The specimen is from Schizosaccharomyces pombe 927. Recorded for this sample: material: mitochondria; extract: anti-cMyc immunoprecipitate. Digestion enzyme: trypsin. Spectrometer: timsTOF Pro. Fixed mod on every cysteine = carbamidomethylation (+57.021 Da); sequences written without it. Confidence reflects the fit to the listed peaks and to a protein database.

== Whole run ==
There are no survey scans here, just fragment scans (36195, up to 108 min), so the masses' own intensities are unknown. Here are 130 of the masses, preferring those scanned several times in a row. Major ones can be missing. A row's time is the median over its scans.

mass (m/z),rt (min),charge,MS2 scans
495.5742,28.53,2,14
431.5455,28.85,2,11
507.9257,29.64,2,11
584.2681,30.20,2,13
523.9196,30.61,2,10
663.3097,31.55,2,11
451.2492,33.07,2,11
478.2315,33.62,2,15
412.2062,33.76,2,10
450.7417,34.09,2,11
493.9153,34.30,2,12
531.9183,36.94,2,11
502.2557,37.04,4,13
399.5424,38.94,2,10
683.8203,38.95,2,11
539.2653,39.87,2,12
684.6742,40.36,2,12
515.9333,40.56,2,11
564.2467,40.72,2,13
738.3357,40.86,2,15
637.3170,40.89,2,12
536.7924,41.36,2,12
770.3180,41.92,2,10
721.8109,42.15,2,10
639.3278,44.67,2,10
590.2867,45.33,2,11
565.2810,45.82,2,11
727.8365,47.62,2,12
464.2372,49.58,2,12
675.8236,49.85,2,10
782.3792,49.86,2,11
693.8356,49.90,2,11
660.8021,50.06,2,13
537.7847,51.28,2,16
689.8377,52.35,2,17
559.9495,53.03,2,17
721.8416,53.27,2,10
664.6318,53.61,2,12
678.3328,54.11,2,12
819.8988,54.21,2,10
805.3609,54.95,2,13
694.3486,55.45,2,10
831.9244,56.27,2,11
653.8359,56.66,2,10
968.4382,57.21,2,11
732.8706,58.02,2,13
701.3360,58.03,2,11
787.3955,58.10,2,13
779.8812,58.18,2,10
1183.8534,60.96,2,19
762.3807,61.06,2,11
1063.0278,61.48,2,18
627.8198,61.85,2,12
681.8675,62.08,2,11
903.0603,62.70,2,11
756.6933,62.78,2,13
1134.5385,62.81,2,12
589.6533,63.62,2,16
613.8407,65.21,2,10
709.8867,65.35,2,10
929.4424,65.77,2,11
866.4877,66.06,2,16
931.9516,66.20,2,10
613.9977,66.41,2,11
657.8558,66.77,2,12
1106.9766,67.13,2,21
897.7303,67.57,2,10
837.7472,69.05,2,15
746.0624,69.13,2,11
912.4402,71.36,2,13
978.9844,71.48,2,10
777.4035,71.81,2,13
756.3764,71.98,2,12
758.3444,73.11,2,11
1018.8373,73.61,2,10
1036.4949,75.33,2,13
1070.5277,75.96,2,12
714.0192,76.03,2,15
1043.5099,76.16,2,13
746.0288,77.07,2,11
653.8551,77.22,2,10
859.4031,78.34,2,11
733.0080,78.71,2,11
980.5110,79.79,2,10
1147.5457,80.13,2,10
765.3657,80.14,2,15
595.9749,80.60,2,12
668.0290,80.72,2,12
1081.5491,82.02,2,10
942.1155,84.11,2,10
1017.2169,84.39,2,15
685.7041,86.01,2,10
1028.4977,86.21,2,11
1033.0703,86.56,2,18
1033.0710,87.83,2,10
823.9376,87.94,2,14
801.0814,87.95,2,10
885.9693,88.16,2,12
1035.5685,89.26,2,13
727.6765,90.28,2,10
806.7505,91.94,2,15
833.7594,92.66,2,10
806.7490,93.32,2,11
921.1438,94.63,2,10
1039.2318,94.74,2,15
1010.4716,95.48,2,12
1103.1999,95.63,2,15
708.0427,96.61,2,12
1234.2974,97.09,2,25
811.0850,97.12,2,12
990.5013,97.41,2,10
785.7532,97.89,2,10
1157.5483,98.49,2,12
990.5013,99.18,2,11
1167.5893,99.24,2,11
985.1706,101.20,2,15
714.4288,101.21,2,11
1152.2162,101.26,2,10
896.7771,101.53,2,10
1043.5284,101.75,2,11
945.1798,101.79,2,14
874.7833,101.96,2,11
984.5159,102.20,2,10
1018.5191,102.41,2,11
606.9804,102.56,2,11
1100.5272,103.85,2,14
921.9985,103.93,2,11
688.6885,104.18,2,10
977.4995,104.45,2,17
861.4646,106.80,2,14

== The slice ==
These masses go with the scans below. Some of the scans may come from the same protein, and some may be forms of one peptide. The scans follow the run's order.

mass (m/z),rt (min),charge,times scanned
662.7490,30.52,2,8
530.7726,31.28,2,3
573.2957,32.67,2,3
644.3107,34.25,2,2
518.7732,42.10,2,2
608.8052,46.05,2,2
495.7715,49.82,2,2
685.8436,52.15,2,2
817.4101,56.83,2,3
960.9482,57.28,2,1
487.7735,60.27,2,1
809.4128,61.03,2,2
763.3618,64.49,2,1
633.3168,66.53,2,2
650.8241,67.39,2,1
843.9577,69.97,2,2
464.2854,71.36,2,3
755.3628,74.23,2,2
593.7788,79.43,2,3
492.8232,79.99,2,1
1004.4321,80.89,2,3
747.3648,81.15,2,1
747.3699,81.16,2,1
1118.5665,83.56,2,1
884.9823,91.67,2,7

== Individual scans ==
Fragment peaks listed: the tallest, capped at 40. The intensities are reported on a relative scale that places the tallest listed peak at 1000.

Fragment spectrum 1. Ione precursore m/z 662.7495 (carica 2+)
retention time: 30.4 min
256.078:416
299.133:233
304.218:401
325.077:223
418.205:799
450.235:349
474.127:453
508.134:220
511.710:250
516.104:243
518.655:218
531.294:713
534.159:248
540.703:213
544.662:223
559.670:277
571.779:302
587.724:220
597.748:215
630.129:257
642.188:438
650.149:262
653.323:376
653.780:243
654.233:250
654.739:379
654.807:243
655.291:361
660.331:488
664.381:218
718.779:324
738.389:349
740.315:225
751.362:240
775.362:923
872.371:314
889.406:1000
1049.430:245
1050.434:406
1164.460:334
Top hit: CDCNDEINER
Confidence: 99%
Matched peaks:
* 418.205 = y3
* 531.294 = y4
* 654.233 = p-NH3^2
* 654.739 = p-NH3^2 isotope
* 660.331 = y5
* 775.362 = y6
* 872.371 = y7-NH3
* 889.406 = y7
* 1049.430 = y8
* 1164.460 = y9

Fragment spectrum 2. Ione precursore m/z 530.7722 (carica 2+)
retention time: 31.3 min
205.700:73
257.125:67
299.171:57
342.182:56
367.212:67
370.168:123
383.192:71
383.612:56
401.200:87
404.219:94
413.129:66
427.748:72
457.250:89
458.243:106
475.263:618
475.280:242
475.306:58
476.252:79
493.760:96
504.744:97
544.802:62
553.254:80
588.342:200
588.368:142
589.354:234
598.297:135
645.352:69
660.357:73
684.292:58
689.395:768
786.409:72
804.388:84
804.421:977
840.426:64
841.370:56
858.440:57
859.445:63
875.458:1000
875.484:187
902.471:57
Top hit: GQADTLATQR
Confidence: 99%
Matched peaks:
* 257.125 = b3
* 401.200 = int ADTL
* 404.219 = y3
* 457.250 = y4-H2O
* 458.243 = y4-NH3
* 475.263 = y4
* 588.342 = y5
* 689.395 = y6
* 786.409 = y7-H2O
* 804.421 = y7
* 858.440 = y8-NH3
* 859.445 = y8-NH3 isotope
* 875.458 = y8

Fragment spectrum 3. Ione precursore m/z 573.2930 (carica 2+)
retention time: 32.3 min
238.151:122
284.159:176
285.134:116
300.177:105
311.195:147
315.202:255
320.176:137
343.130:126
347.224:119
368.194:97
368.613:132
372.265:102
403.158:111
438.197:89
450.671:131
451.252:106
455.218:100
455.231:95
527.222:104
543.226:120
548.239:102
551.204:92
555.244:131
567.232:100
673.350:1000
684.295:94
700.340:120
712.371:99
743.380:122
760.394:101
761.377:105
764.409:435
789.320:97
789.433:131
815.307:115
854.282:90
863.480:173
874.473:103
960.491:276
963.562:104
Top hit: NASLSPSSSPAK
Confidence: 90%
Matched peaks:
* 315.202 = y3
* 368.194 = b4-H2O
* 455.231 = b5-H2O
* 673.350 = y7
* 760.394 = y8
* 960.491 = y10

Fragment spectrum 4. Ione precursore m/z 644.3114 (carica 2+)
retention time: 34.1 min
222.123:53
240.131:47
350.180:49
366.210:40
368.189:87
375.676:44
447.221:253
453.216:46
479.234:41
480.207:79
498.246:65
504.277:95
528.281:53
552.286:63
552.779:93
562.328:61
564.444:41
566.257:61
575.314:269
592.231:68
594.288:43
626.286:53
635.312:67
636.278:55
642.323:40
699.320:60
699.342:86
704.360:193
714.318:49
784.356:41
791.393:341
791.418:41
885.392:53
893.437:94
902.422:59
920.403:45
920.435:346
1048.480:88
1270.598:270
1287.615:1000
Top hit: (pyro)-QKQESEAESLR
Confidence: 99%
Matched peaks:
* 222.123 = b2-H2O
* 240.131 = b2
* 350.180 = b3-H2O
* 368.189 = b3
* 479.234 = b4-H2O
* 480.207 = b4-NH3
* 504.277 = y4
* 566.257 = b5-H2O
* 575.314 = y5
* 635.312 = p-H2O^2
* 704.360 = y6
* 784.356 = b7
* 791.393 = y7
* 902.422 = y8-H2O
* 920.435 = y8
* 1048.480 = y9
* 1287.615 = p

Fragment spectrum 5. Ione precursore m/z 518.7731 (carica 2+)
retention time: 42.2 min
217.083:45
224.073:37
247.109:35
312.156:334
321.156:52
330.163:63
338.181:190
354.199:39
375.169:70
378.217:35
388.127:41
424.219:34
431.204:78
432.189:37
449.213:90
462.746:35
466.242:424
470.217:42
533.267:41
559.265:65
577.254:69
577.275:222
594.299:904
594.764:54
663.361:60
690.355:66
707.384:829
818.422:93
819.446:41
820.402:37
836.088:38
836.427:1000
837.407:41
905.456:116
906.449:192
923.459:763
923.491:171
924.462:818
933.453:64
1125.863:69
Top hit: LSELQQYR
Confidence: 99%
Matched peaks:
* 217.083 = int SE
* 312.156 = b3-H2O
* 321.156 = y2-NH3
* 330.163 = b3
* 338.181 = y2
* 354.199 = y5^2
* 449.213 = y3-NH3
* 466.242 = y3
* 577.275 = y4-NH3
* 594.299 = y4
* 690.355 = y5-NH3
* 707.384 = y5
* 818.422 = y6-H2O
* 836.427 = y6
* 905.456 = y7-H2O
* 923.459 = y7
* 924.462 = y7 isotope

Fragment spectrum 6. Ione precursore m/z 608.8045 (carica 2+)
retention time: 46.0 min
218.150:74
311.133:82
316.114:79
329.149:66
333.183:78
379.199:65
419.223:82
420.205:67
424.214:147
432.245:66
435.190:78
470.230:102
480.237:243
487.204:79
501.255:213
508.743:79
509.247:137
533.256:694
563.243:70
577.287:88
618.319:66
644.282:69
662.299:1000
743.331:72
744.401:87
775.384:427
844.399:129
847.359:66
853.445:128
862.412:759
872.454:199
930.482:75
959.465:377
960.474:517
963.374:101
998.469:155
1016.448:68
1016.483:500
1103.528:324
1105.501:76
Top hit: LSGPSIEAEDAK
Confidence: 99%
Matched peaks:
* 218.150 = y2
* 316.114 = int AED
* 424.214 = b5-H2O
* 480.237 = y9^2
* 508.743 = y10^2
* 533.256 = y5
* 644.282 = y6-H2O
* 662.299 = y6
* 775.384 = y7
* 844.399 = y8-H2O
* 862.412 = y8
* 959.465 = y9
* 998.469 = y10-H2O
* 1016.483 = y10
* 1103.528 = y11

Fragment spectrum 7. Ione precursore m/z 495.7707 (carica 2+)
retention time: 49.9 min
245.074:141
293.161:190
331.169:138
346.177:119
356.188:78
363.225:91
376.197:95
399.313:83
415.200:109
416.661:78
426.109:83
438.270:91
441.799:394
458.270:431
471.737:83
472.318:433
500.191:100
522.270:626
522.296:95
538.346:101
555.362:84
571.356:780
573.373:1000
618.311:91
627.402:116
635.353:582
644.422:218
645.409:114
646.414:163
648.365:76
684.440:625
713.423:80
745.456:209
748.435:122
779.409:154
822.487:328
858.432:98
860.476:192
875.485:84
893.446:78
Top hit: NQIISIM(ox)R
Confidence: 90%
Matched peaks:
* 356.188 = b3
* 458.270 = y4-CH4SO
* 522.270 = y4
* 571.356 = y5-CH4SO
* 635.353 = y5
* 684.440 = y6-CH4SO
* 748.435 = y6

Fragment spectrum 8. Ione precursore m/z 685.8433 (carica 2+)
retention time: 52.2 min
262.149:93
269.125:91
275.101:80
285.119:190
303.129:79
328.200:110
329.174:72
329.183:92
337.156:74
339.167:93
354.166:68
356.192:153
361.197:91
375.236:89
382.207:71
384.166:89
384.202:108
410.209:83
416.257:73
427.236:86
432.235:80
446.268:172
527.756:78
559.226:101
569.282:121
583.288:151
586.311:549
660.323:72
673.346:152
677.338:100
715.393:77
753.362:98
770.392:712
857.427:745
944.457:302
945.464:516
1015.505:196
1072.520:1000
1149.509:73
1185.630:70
Top hit: ANIGASSPSPGAWR
Confidence: 99%
Matched peaks:
* 303.129 = int GASS
* 328.200 = a4
* 329.183 = int IGAS
* 339.167 = b4-NH3
* 356.192 = b4
* 361.197 = y2
* 410.209 = b5-NH3
* 427.236 = b5
* 432.235 = y3
* 527.756 = y11-H2O^2
* 569.282 = y5-NH3
* 583.288 = b7-H2O
* 586.311 = y5
* 673.346 = y6
* 677.338 = p-NH3^2
* 753.362 = y7-NH3
* 770.392 = y7
* 857.427 = y8
* 944.457 = y9
* 1015.505 = y10
* 1072.520 = y11

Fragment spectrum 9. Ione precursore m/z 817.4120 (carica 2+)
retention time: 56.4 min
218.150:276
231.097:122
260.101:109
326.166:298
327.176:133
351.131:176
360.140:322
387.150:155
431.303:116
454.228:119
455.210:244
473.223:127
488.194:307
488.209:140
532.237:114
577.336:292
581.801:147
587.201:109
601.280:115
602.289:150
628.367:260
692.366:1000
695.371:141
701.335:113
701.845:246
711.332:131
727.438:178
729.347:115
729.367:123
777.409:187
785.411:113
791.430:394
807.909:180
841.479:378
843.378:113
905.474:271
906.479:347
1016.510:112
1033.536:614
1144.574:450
Top hit: LTEEQQNVDM(ox)LVAK
Confidence: 99%
Matched peaks:
* 218.150 = y2
* 231.097 = int TE
* 326.166 = b3-H2O
* 360.140 = int TEE
* 387.150 = int EEQ
* 455.210 = b4-H2O
* 473.223 = b4
* 488.194 = int TEEQ
* 577.336 = y5
* 601.280 = b5
* 628.367 = y6-CH4SO
* 692.366 = y6
* 701.335 = y12-H2O^2
* 711.332 = b6-H2O
* 727.438 = y7-CH4SO
* 729.347 = b6
* 785.411 = p-CH4SO^2
* 791.430 = y7
* 841.479 = y8-CH4SO
* 843.378 = b7
* 905.474 = y8
* 1016.510 = y9-NH3
* 1033.536 = y9
* 1144.574 = y10-NH3

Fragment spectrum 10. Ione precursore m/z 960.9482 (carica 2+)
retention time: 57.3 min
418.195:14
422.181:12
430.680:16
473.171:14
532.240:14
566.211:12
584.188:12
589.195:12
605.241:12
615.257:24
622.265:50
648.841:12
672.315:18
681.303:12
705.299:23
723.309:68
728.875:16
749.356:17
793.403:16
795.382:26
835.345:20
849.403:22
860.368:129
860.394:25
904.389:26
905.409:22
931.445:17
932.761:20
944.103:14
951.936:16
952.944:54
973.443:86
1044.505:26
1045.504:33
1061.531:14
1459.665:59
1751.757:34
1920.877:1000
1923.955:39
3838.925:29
Top hit: IGYEDEGLAIHTESACR
Confidence: 90%
Matched peaks:
* 605.241 = y5-NH3
* 622.265 = y5
* 672.315 = y12^2
* 705.299 = y6-H2O
* 723.309 = y6
* 749.356 = b14-H2O^2
* 860.368 = y7
* 904.389 = y16^2
* 951.936 = p-H2O^2
* 973.443 = y8
* 1044.505 = y9
* 1045.504 = y9 isotope
* 1061.531 = b10
* 1920.877 = p

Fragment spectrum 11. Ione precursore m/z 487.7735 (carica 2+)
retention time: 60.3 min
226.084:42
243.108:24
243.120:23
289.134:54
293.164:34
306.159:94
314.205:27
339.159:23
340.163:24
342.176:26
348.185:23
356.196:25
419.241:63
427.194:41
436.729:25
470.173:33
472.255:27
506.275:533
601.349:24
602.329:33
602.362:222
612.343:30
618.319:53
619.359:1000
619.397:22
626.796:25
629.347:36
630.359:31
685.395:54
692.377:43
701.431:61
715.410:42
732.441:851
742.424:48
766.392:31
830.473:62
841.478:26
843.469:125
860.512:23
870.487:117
Compared with scan 7, the neutral mass is about 15.99 Da lighter. Recurring here: that scan's b3. Shifted by that mass: scan 7's y4 to 506.275, y5 to 619.359, y6 to 732.441.
Top hit: NQIISIMR
Confidence: 99%
Matched peaks:
* 226.084 = b2-NH3
* 243.108 = b2
* 289.134 = y2-NH3
* 306.159 = y2
* 314.205 = int IIS
* 356.196 = b3
* 419.241 = y3
* 506.275 = y4
* 601.349 = y5-H2O
* 602.329 = y5-NH3
* 619.359 = y5
* 715.410 = y6-NH3
* 732.441 = y6
* 843.469 = y7-NH3
* 860.512 = y7

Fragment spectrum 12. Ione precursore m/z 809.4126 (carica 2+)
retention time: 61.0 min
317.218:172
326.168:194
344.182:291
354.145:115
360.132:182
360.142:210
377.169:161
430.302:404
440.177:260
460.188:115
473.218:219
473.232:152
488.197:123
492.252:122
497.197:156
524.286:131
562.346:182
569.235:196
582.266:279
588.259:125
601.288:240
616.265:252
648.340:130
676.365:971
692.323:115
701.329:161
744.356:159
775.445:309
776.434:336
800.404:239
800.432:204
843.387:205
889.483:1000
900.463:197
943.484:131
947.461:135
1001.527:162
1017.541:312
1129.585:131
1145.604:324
Against scan 9, this peptide measures about 16.00 Da lighter. The peaks in common include that scan's b4, b5 and b7. Shifted by that mass: that scan's y6 to 676.365, y7 to 775.445, y8 to 889.483, y9 to 1017.541.
Top hit: LTEEQQNVDMLVAK
Confidence: 99%
Matched peaks:
* 317.218 = y3
* 326.168 = b3-H2O
* 344.182 = b3
* 360.142 = int TEE
* 430.302 = y4
* 460.188 = int NVDM
* 473.218 = b4
* 488.197 = int TEEQ
* 601.288 = b5
* 676.365 = y6
* 744.356 = y13-NH3^2
* 775.445 = y7
* 800.404 = p-H2O^2
* 843.387 = b7
* 889.483 = y8
* 1017.541 = y9
* 1145.604 = y10

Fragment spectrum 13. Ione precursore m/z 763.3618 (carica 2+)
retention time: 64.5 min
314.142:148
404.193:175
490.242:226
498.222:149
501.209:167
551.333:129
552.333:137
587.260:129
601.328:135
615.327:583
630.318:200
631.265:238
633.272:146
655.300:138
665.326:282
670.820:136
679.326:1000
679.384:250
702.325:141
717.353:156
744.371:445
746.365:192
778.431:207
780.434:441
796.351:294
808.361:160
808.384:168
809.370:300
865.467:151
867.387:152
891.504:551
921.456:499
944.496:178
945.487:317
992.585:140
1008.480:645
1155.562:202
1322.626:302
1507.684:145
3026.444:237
Top hit: NAQGFSLEPIM(ox)M(ox)R
Confidence: 99%
Matched peaks:
* 314.142 = b3
* 404.193 = int AQGF
* 501.209 = b5-NH3
* 587.260 = b6-H2O
* 615.327 = y5-CH4SO
* 670.820 = y11^2
* 679.326 = y5
* 744.371 = y6-CH4SO
* 808.361 = y6
* 921.456 = y7
* 1008.480 = y8
* 1155.562 = y9
* 1322.626 = y11-H2O

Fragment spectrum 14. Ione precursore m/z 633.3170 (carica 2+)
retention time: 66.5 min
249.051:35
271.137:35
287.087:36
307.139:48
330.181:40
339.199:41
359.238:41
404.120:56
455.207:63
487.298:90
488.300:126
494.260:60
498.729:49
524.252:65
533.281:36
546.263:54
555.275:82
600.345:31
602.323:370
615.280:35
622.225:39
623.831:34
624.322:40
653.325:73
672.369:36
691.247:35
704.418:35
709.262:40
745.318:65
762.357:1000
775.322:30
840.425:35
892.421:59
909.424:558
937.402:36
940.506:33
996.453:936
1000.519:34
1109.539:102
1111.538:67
Top hit: GVLSFCDQAIR
Confidence: 99%
Matched peaks:
* 339.199 = b4-H2O
* 359.238 = y3
* 404.120 = int CDQ
* 487.298 = y4
* 498.729 = y8^2
* 546.263 = y9-H2O^2
* 555.275 = y9^2
* 602.323 = y5
* 762.357 = y6
* 909.424 = y7
* 996.453 = y8
* 1109.539 = y9

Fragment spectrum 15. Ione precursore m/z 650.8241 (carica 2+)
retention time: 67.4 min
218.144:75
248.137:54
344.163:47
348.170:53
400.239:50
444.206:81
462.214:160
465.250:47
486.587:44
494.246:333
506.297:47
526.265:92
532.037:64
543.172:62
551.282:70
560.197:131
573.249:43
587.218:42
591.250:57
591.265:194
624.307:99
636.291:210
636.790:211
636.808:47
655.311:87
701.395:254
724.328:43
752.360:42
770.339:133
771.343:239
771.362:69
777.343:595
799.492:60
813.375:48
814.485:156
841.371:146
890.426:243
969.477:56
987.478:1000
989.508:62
Top hit: EAIPLWEEDAK
Confidence: 99%
Matched peaks:
* 444.206 = y4-H2O
* 462.214 = y4
* 494.246 = y8^2
* 506.297 = b5-H2O
* 526.265 = int PLWE
* 560.197 = int WEED
* 573.249 = y5-H2O
* 591.265 = y5
* 655.311 = int PLWEE
* 770.339 = int PLWEED
* 777.343 = y6
* 890.426 = y7
* 969.477 = y8-H2O
* 987.478 = y8

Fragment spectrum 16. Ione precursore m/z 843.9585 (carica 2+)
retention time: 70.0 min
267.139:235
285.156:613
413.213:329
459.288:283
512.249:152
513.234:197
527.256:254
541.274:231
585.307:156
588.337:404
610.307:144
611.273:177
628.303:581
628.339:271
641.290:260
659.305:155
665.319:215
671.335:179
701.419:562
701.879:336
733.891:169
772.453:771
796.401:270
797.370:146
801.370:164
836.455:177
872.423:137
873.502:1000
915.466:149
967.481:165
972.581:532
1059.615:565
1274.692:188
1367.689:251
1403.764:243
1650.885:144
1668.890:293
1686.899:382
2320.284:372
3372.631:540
Top hit: NAVQNTSVTAIENVVK
Confidence: 99%
Matched peaks:
* 285.156 = b3
* 413.213 = b4
* 459.288 = y4
* 527.256 = b5
* 588.337 = y5
* 611.273 = b6-NH3
* 628.303 = b6
* 701.419 = y6
* 701.879 = y13^2
* 772.453 = y7
* 796.401 = b8-H2O
* 797.370 = b8-NH3
* 873.502 = y8
* 915.466 = b9
* 972.581 = y9
* 1059.615 = y10
* 1274.692 = y12
* 1686.899 = p

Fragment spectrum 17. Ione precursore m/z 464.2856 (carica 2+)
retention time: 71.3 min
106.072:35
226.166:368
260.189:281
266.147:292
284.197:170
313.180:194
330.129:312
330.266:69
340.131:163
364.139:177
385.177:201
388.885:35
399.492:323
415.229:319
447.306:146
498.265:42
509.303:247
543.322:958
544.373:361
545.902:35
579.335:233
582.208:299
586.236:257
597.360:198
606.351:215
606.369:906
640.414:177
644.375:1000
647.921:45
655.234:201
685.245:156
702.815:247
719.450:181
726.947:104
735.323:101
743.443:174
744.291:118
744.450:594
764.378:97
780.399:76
Top hit: ALVTPWLK
Confidence: 90%
Matched peaks:
* 284.197 = b3
* 543.322 = y4
* 644.375 = y5
* 743.443 = y6

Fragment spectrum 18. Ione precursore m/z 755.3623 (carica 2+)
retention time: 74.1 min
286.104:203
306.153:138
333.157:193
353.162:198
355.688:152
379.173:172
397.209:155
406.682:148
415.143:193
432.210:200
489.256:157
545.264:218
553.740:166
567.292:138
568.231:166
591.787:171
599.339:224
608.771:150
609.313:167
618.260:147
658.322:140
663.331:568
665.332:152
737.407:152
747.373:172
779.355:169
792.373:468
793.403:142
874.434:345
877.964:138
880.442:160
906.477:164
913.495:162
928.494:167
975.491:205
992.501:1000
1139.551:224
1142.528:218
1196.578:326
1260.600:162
Relative to scan 13, the neutral mass is about 16.00 Da lighter. Shifted by that mass: that scan's y5 to 663.331, y6 to 792.373, y9 to 1139.551.
Top hit: NAQGFSLEPIM(ox)MR
Confidence: 55%
Other possibilities: NAQGFSLEPIMM(ox)R, probability 35%
Matched peaks (best match):
* 333.157 = int QGF
* 663.331 = y5
* 792.373 = y6
* 928.494 = y8-CH4SO
* 1139.551 = y9
* 1196.578 = y10

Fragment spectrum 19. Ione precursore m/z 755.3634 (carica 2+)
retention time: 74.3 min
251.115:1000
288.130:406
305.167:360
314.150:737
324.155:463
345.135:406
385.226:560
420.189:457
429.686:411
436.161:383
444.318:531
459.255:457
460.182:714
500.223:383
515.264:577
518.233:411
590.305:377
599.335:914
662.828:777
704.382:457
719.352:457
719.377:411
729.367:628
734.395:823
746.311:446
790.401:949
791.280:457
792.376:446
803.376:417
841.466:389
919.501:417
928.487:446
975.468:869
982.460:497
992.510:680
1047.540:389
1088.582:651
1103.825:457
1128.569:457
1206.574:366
Top hit: NAQGFSLEPIM(ox)MR
Confidence: 45%
Other possibilities: NAQGFSLEPIMM(ox)R, probability 40%
Matched peaks (best match):
* 314.150 = b3
* 436.161 = y3-NH3
* 500.223 = b5-H2O
* 518.233 = b5
* 599.335 = y5-CH4SO
* 662.828 = y11^2
* 792.376 = y6
* 841.466 = y7-CH4SO
* 928.487 = y8-CH4SO
* 975.468 = y8-NH3

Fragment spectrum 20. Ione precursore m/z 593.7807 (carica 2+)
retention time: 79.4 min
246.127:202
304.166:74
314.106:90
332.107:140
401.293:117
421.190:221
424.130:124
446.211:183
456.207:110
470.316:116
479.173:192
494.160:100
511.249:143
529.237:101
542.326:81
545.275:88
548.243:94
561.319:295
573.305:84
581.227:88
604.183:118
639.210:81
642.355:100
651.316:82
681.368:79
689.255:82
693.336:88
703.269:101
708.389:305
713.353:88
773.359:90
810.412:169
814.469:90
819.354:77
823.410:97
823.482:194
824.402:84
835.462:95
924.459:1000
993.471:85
Top hit: FDTDFCLLR
Confidence: 99%
Matched peaks:
* 332.107 = int DTD
* 401.293 = y3
* 421.190 = int FCL
* 479.173 = b4
* 511.249 = y8-H2O^2
* 561.319 = y4
* 708.389 = y5
* 823.410 = y6
* 924.459 = y7

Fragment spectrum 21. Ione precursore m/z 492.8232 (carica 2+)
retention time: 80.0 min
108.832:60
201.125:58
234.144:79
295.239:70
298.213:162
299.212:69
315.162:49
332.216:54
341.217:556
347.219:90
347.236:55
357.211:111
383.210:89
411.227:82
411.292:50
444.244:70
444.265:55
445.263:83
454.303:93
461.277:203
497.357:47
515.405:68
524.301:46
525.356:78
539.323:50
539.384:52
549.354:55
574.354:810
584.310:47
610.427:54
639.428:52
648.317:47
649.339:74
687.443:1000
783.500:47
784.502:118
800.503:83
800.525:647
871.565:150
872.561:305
Top hit: LALLLNLSK
Confidence: 99%
Matched peaks:
* 201.125 = int LS
* 234.144 = y2
* 298.213 = b3
* 341.217 = int LLN
* 411.292 = b4
* 444.244 = y4-NH3
* 454.303 = int LLLN
* 461.277 = y4
* 574.354 = y5
* 687.443 = y6
* 783.500 = y7-NH3
* 800.525 = y7
* 871.565 = y8

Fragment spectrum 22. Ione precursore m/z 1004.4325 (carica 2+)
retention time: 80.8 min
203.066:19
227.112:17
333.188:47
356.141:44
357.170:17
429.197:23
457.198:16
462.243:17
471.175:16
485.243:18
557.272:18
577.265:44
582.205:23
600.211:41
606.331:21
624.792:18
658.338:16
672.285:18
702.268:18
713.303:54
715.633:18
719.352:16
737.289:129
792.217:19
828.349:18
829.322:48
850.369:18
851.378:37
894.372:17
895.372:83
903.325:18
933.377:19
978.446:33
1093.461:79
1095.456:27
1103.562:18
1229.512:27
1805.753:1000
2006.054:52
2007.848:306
Top hit: TTPEEDELDQLCDEWK
Confidence: 99%
Matched peaks:
* 333.188 = y2
* 429.197 = b4
* 462.243 = y3
* 471.175 = int PEED
* 577.265 = y4
* 600.211 = int PEEDE
* 713.303 = int PEEDEL
* 737.289 = y5
* 850.369 = y6
* 894.372 = y14-H2O^2
* 978.446 = y7
* 1093.461 = y8
* 1805.753 = y14
* 2007.848 = p

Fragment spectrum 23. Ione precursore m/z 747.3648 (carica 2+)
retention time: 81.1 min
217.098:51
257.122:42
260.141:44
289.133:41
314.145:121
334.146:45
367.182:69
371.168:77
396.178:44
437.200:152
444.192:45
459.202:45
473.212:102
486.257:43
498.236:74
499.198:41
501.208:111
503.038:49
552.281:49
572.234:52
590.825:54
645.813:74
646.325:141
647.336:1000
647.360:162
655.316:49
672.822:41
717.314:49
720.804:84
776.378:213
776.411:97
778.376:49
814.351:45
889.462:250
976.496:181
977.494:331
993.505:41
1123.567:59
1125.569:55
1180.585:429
Relative to scan 13, this peptide measures about 31.99 Da lighter. Recurring here: that scan's b3. Moved by the same mass: scan 13's y5 to 647.336, y6 to 776.378, y7 to 889.462, y8 to 976.496, y9 to 1123.567.
Top hit: NAQGFSLEPIMMR
Confidence: 99%
Matched peaks:
* 257.122 = int AQG
* 289.133 = y2-NH3
* 314.145 = b3
* 371.168 = b4
* 437.200 = y3
* 501.208 = b5-NH3
* 647.336 = y5
* 776.378 = y6
* 889.462 = y7
* 976.496 = y8
* 1123.567 = y9
* 1180.585 = y10

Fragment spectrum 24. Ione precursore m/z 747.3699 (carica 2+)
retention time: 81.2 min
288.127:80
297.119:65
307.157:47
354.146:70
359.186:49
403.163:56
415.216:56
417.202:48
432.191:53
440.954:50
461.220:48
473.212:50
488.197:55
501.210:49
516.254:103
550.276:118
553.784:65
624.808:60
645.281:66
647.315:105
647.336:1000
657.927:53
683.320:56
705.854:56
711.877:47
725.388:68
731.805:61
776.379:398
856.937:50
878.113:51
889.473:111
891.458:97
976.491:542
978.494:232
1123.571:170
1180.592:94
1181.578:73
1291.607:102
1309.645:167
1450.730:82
Same precursor as scan 23 and at about the same time. Shared peaks include that scan's y5, y6, y7, y8, y9 and y10.
Top hit: NAQGFSLEPIMMR
Confidence: 99%
Matched peaks:
* 297.119 = b3-NH3
* 354.146 = b4-NH3
* 501.210 = b5-NH3
* 550.276 = y4
* 647.336 = y5
* 776.379 = y6
* 889.473 = y7
* 976.491 = y8
* 1123.571 = y9
* 1180.592 = y10
* 1291.607 = y11-NH3

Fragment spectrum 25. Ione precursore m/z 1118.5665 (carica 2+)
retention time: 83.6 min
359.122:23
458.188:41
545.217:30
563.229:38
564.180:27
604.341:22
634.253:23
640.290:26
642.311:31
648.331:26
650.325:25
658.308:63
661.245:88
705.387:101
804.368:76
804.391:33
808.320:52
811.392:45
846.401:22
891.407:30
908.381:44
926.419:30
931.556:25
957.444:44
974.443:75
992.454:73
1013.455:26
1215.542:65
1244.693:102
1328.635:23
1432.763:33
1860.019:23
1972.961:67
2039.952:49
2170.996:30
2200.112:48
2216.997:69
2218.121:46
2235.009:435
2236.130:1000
Top hit: SSDSVSLQSTPSELITSQLTR
Confidence: 90%
Matched peaks:
* 359.122 = b4-H2O
* 458.188 = b5-H2O
* 545.217 = b6-H2O
* 563.229 = b6
* 604.341 = y5
* 658.308 = b7-H2O
* 705.387 = y6
* 804.368 = b8
* 891.407 = b9
* 931.556 = y8
* 974.443 = b10-H2O
* 992.454 = b10
* 1244.693 = y11
* 1432.763 = y13
* 1860.019 = y17
* 2236.130 = p

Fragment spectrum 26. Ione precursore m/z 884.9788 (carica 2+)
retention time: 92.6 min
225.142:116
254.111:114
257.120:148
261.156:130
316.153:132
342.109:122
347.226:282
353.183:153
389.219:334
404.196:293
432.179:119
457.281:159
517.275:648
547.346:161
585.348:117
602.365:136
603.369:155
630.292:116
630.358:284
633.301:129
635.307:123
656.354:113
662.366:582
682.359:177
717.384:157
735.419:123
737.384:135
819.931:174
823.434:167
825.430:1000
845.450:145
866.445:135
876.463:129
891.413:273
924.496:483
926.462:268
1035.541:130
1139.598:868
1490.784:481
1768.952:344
Top hit: LFQQLSQVYDSISLK
Confidence: 99%
Matched peaks:
* 261.156 = b2
* 347.226 = y3
* 389.219 = b3
* 517.275 = b4
* 547.346 = y5
* 602.365 = a5
* 630.358 = b5
* 662.366 = y6
* 682.359 = y12-NH3^2
* 717.384 = b6
* 819.931 = y14-NH3^2
* 825.430 = y7
* 845.450 = b7
* 876.463 = p-NH3^2
* 924.496 = y8
* 1035.541 = y9-NH3
* 1139.598 = y10
* 1490.784 = y13-H2O

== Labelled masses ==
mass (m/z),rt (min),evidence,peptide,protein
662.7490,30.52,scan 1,CDCNDEINER,sap1
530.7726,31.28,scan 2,GQADTLATQR,tif32
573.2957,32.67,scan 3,NASLSPSSSPAK,sap1
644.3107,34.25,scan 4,(pyro)-QKQESEAESLR,tif32
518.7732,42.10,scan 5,LSELQQYR,sap1
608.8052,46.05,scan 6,LSGPSIEAEDAK,tif32
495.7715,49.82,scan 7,NQIISIM(ox)R,sap1
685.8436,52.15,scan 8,ANIGASSPSPGAWR,tif32
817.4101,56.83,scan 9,LTEEQQNVDM(ox)LVAK,sap1
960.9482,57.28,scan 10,IGYEDEGLAIHTESACR,sap1
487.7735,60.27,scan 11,NQIISIMR,sap1
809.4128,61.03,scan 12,LTEEQQNVDMLVAK,sap1
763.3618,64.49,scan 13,NAQGFSLEPIM(ox)M(ox)R,tif32
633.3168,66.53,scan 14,GVLSFCDQAIR,tif32
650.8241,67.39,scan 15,EAIPLWEEDAK,tif32
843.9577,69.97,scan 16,NAVQNTSVTAIENVVK,tif32
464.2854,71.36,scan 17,ALVTPWLK,tif32
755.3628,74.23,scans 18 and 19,NAQGFSLEPIM(ox)MR (site uncertain),tif32
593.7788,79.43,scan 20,FDTDFCLLR,tif32
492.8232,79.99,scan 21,LALLLNLSK,tif32
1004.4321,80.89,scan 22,TTPEEDELDQLCDEWK,sap1
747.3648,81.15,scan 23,NAQGFSLEPIMMR,tif32
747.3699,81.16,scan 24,NAQGFSLEPIMMR,tif32
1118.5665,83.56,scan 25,SSDSVSLQSTPSELITSQLTR,tif32
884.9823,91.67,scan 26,LFQQLSQVYDSISLK,tif32

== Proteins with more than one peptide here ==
- Scans 1, 3, 5, 7, 9, 10, 11, 12 and 22: 7 peptides of Switch-activating protein 1 (sap1, P40847). These scans cover residues 15-26, 66-90, 105-120, 123-130, 140-149 and 153-166 of its 254 residues.
- Scans 2, 4, 6, 8, 13, 14, 15, 16, 17, 18, 19, 20, 21, 23, 24, 25 and 26: 13 peptides of Eukaryotic translation initiation factor 3 subunit A (tif32, O74760). These scans cover residues 42-54, 77-92, 146-153, 331-342, 348-356, 371-381, 428-442, 498-518, 530-538, 572-581, 593-603, 692-702 and 869-882 of its 932 residues.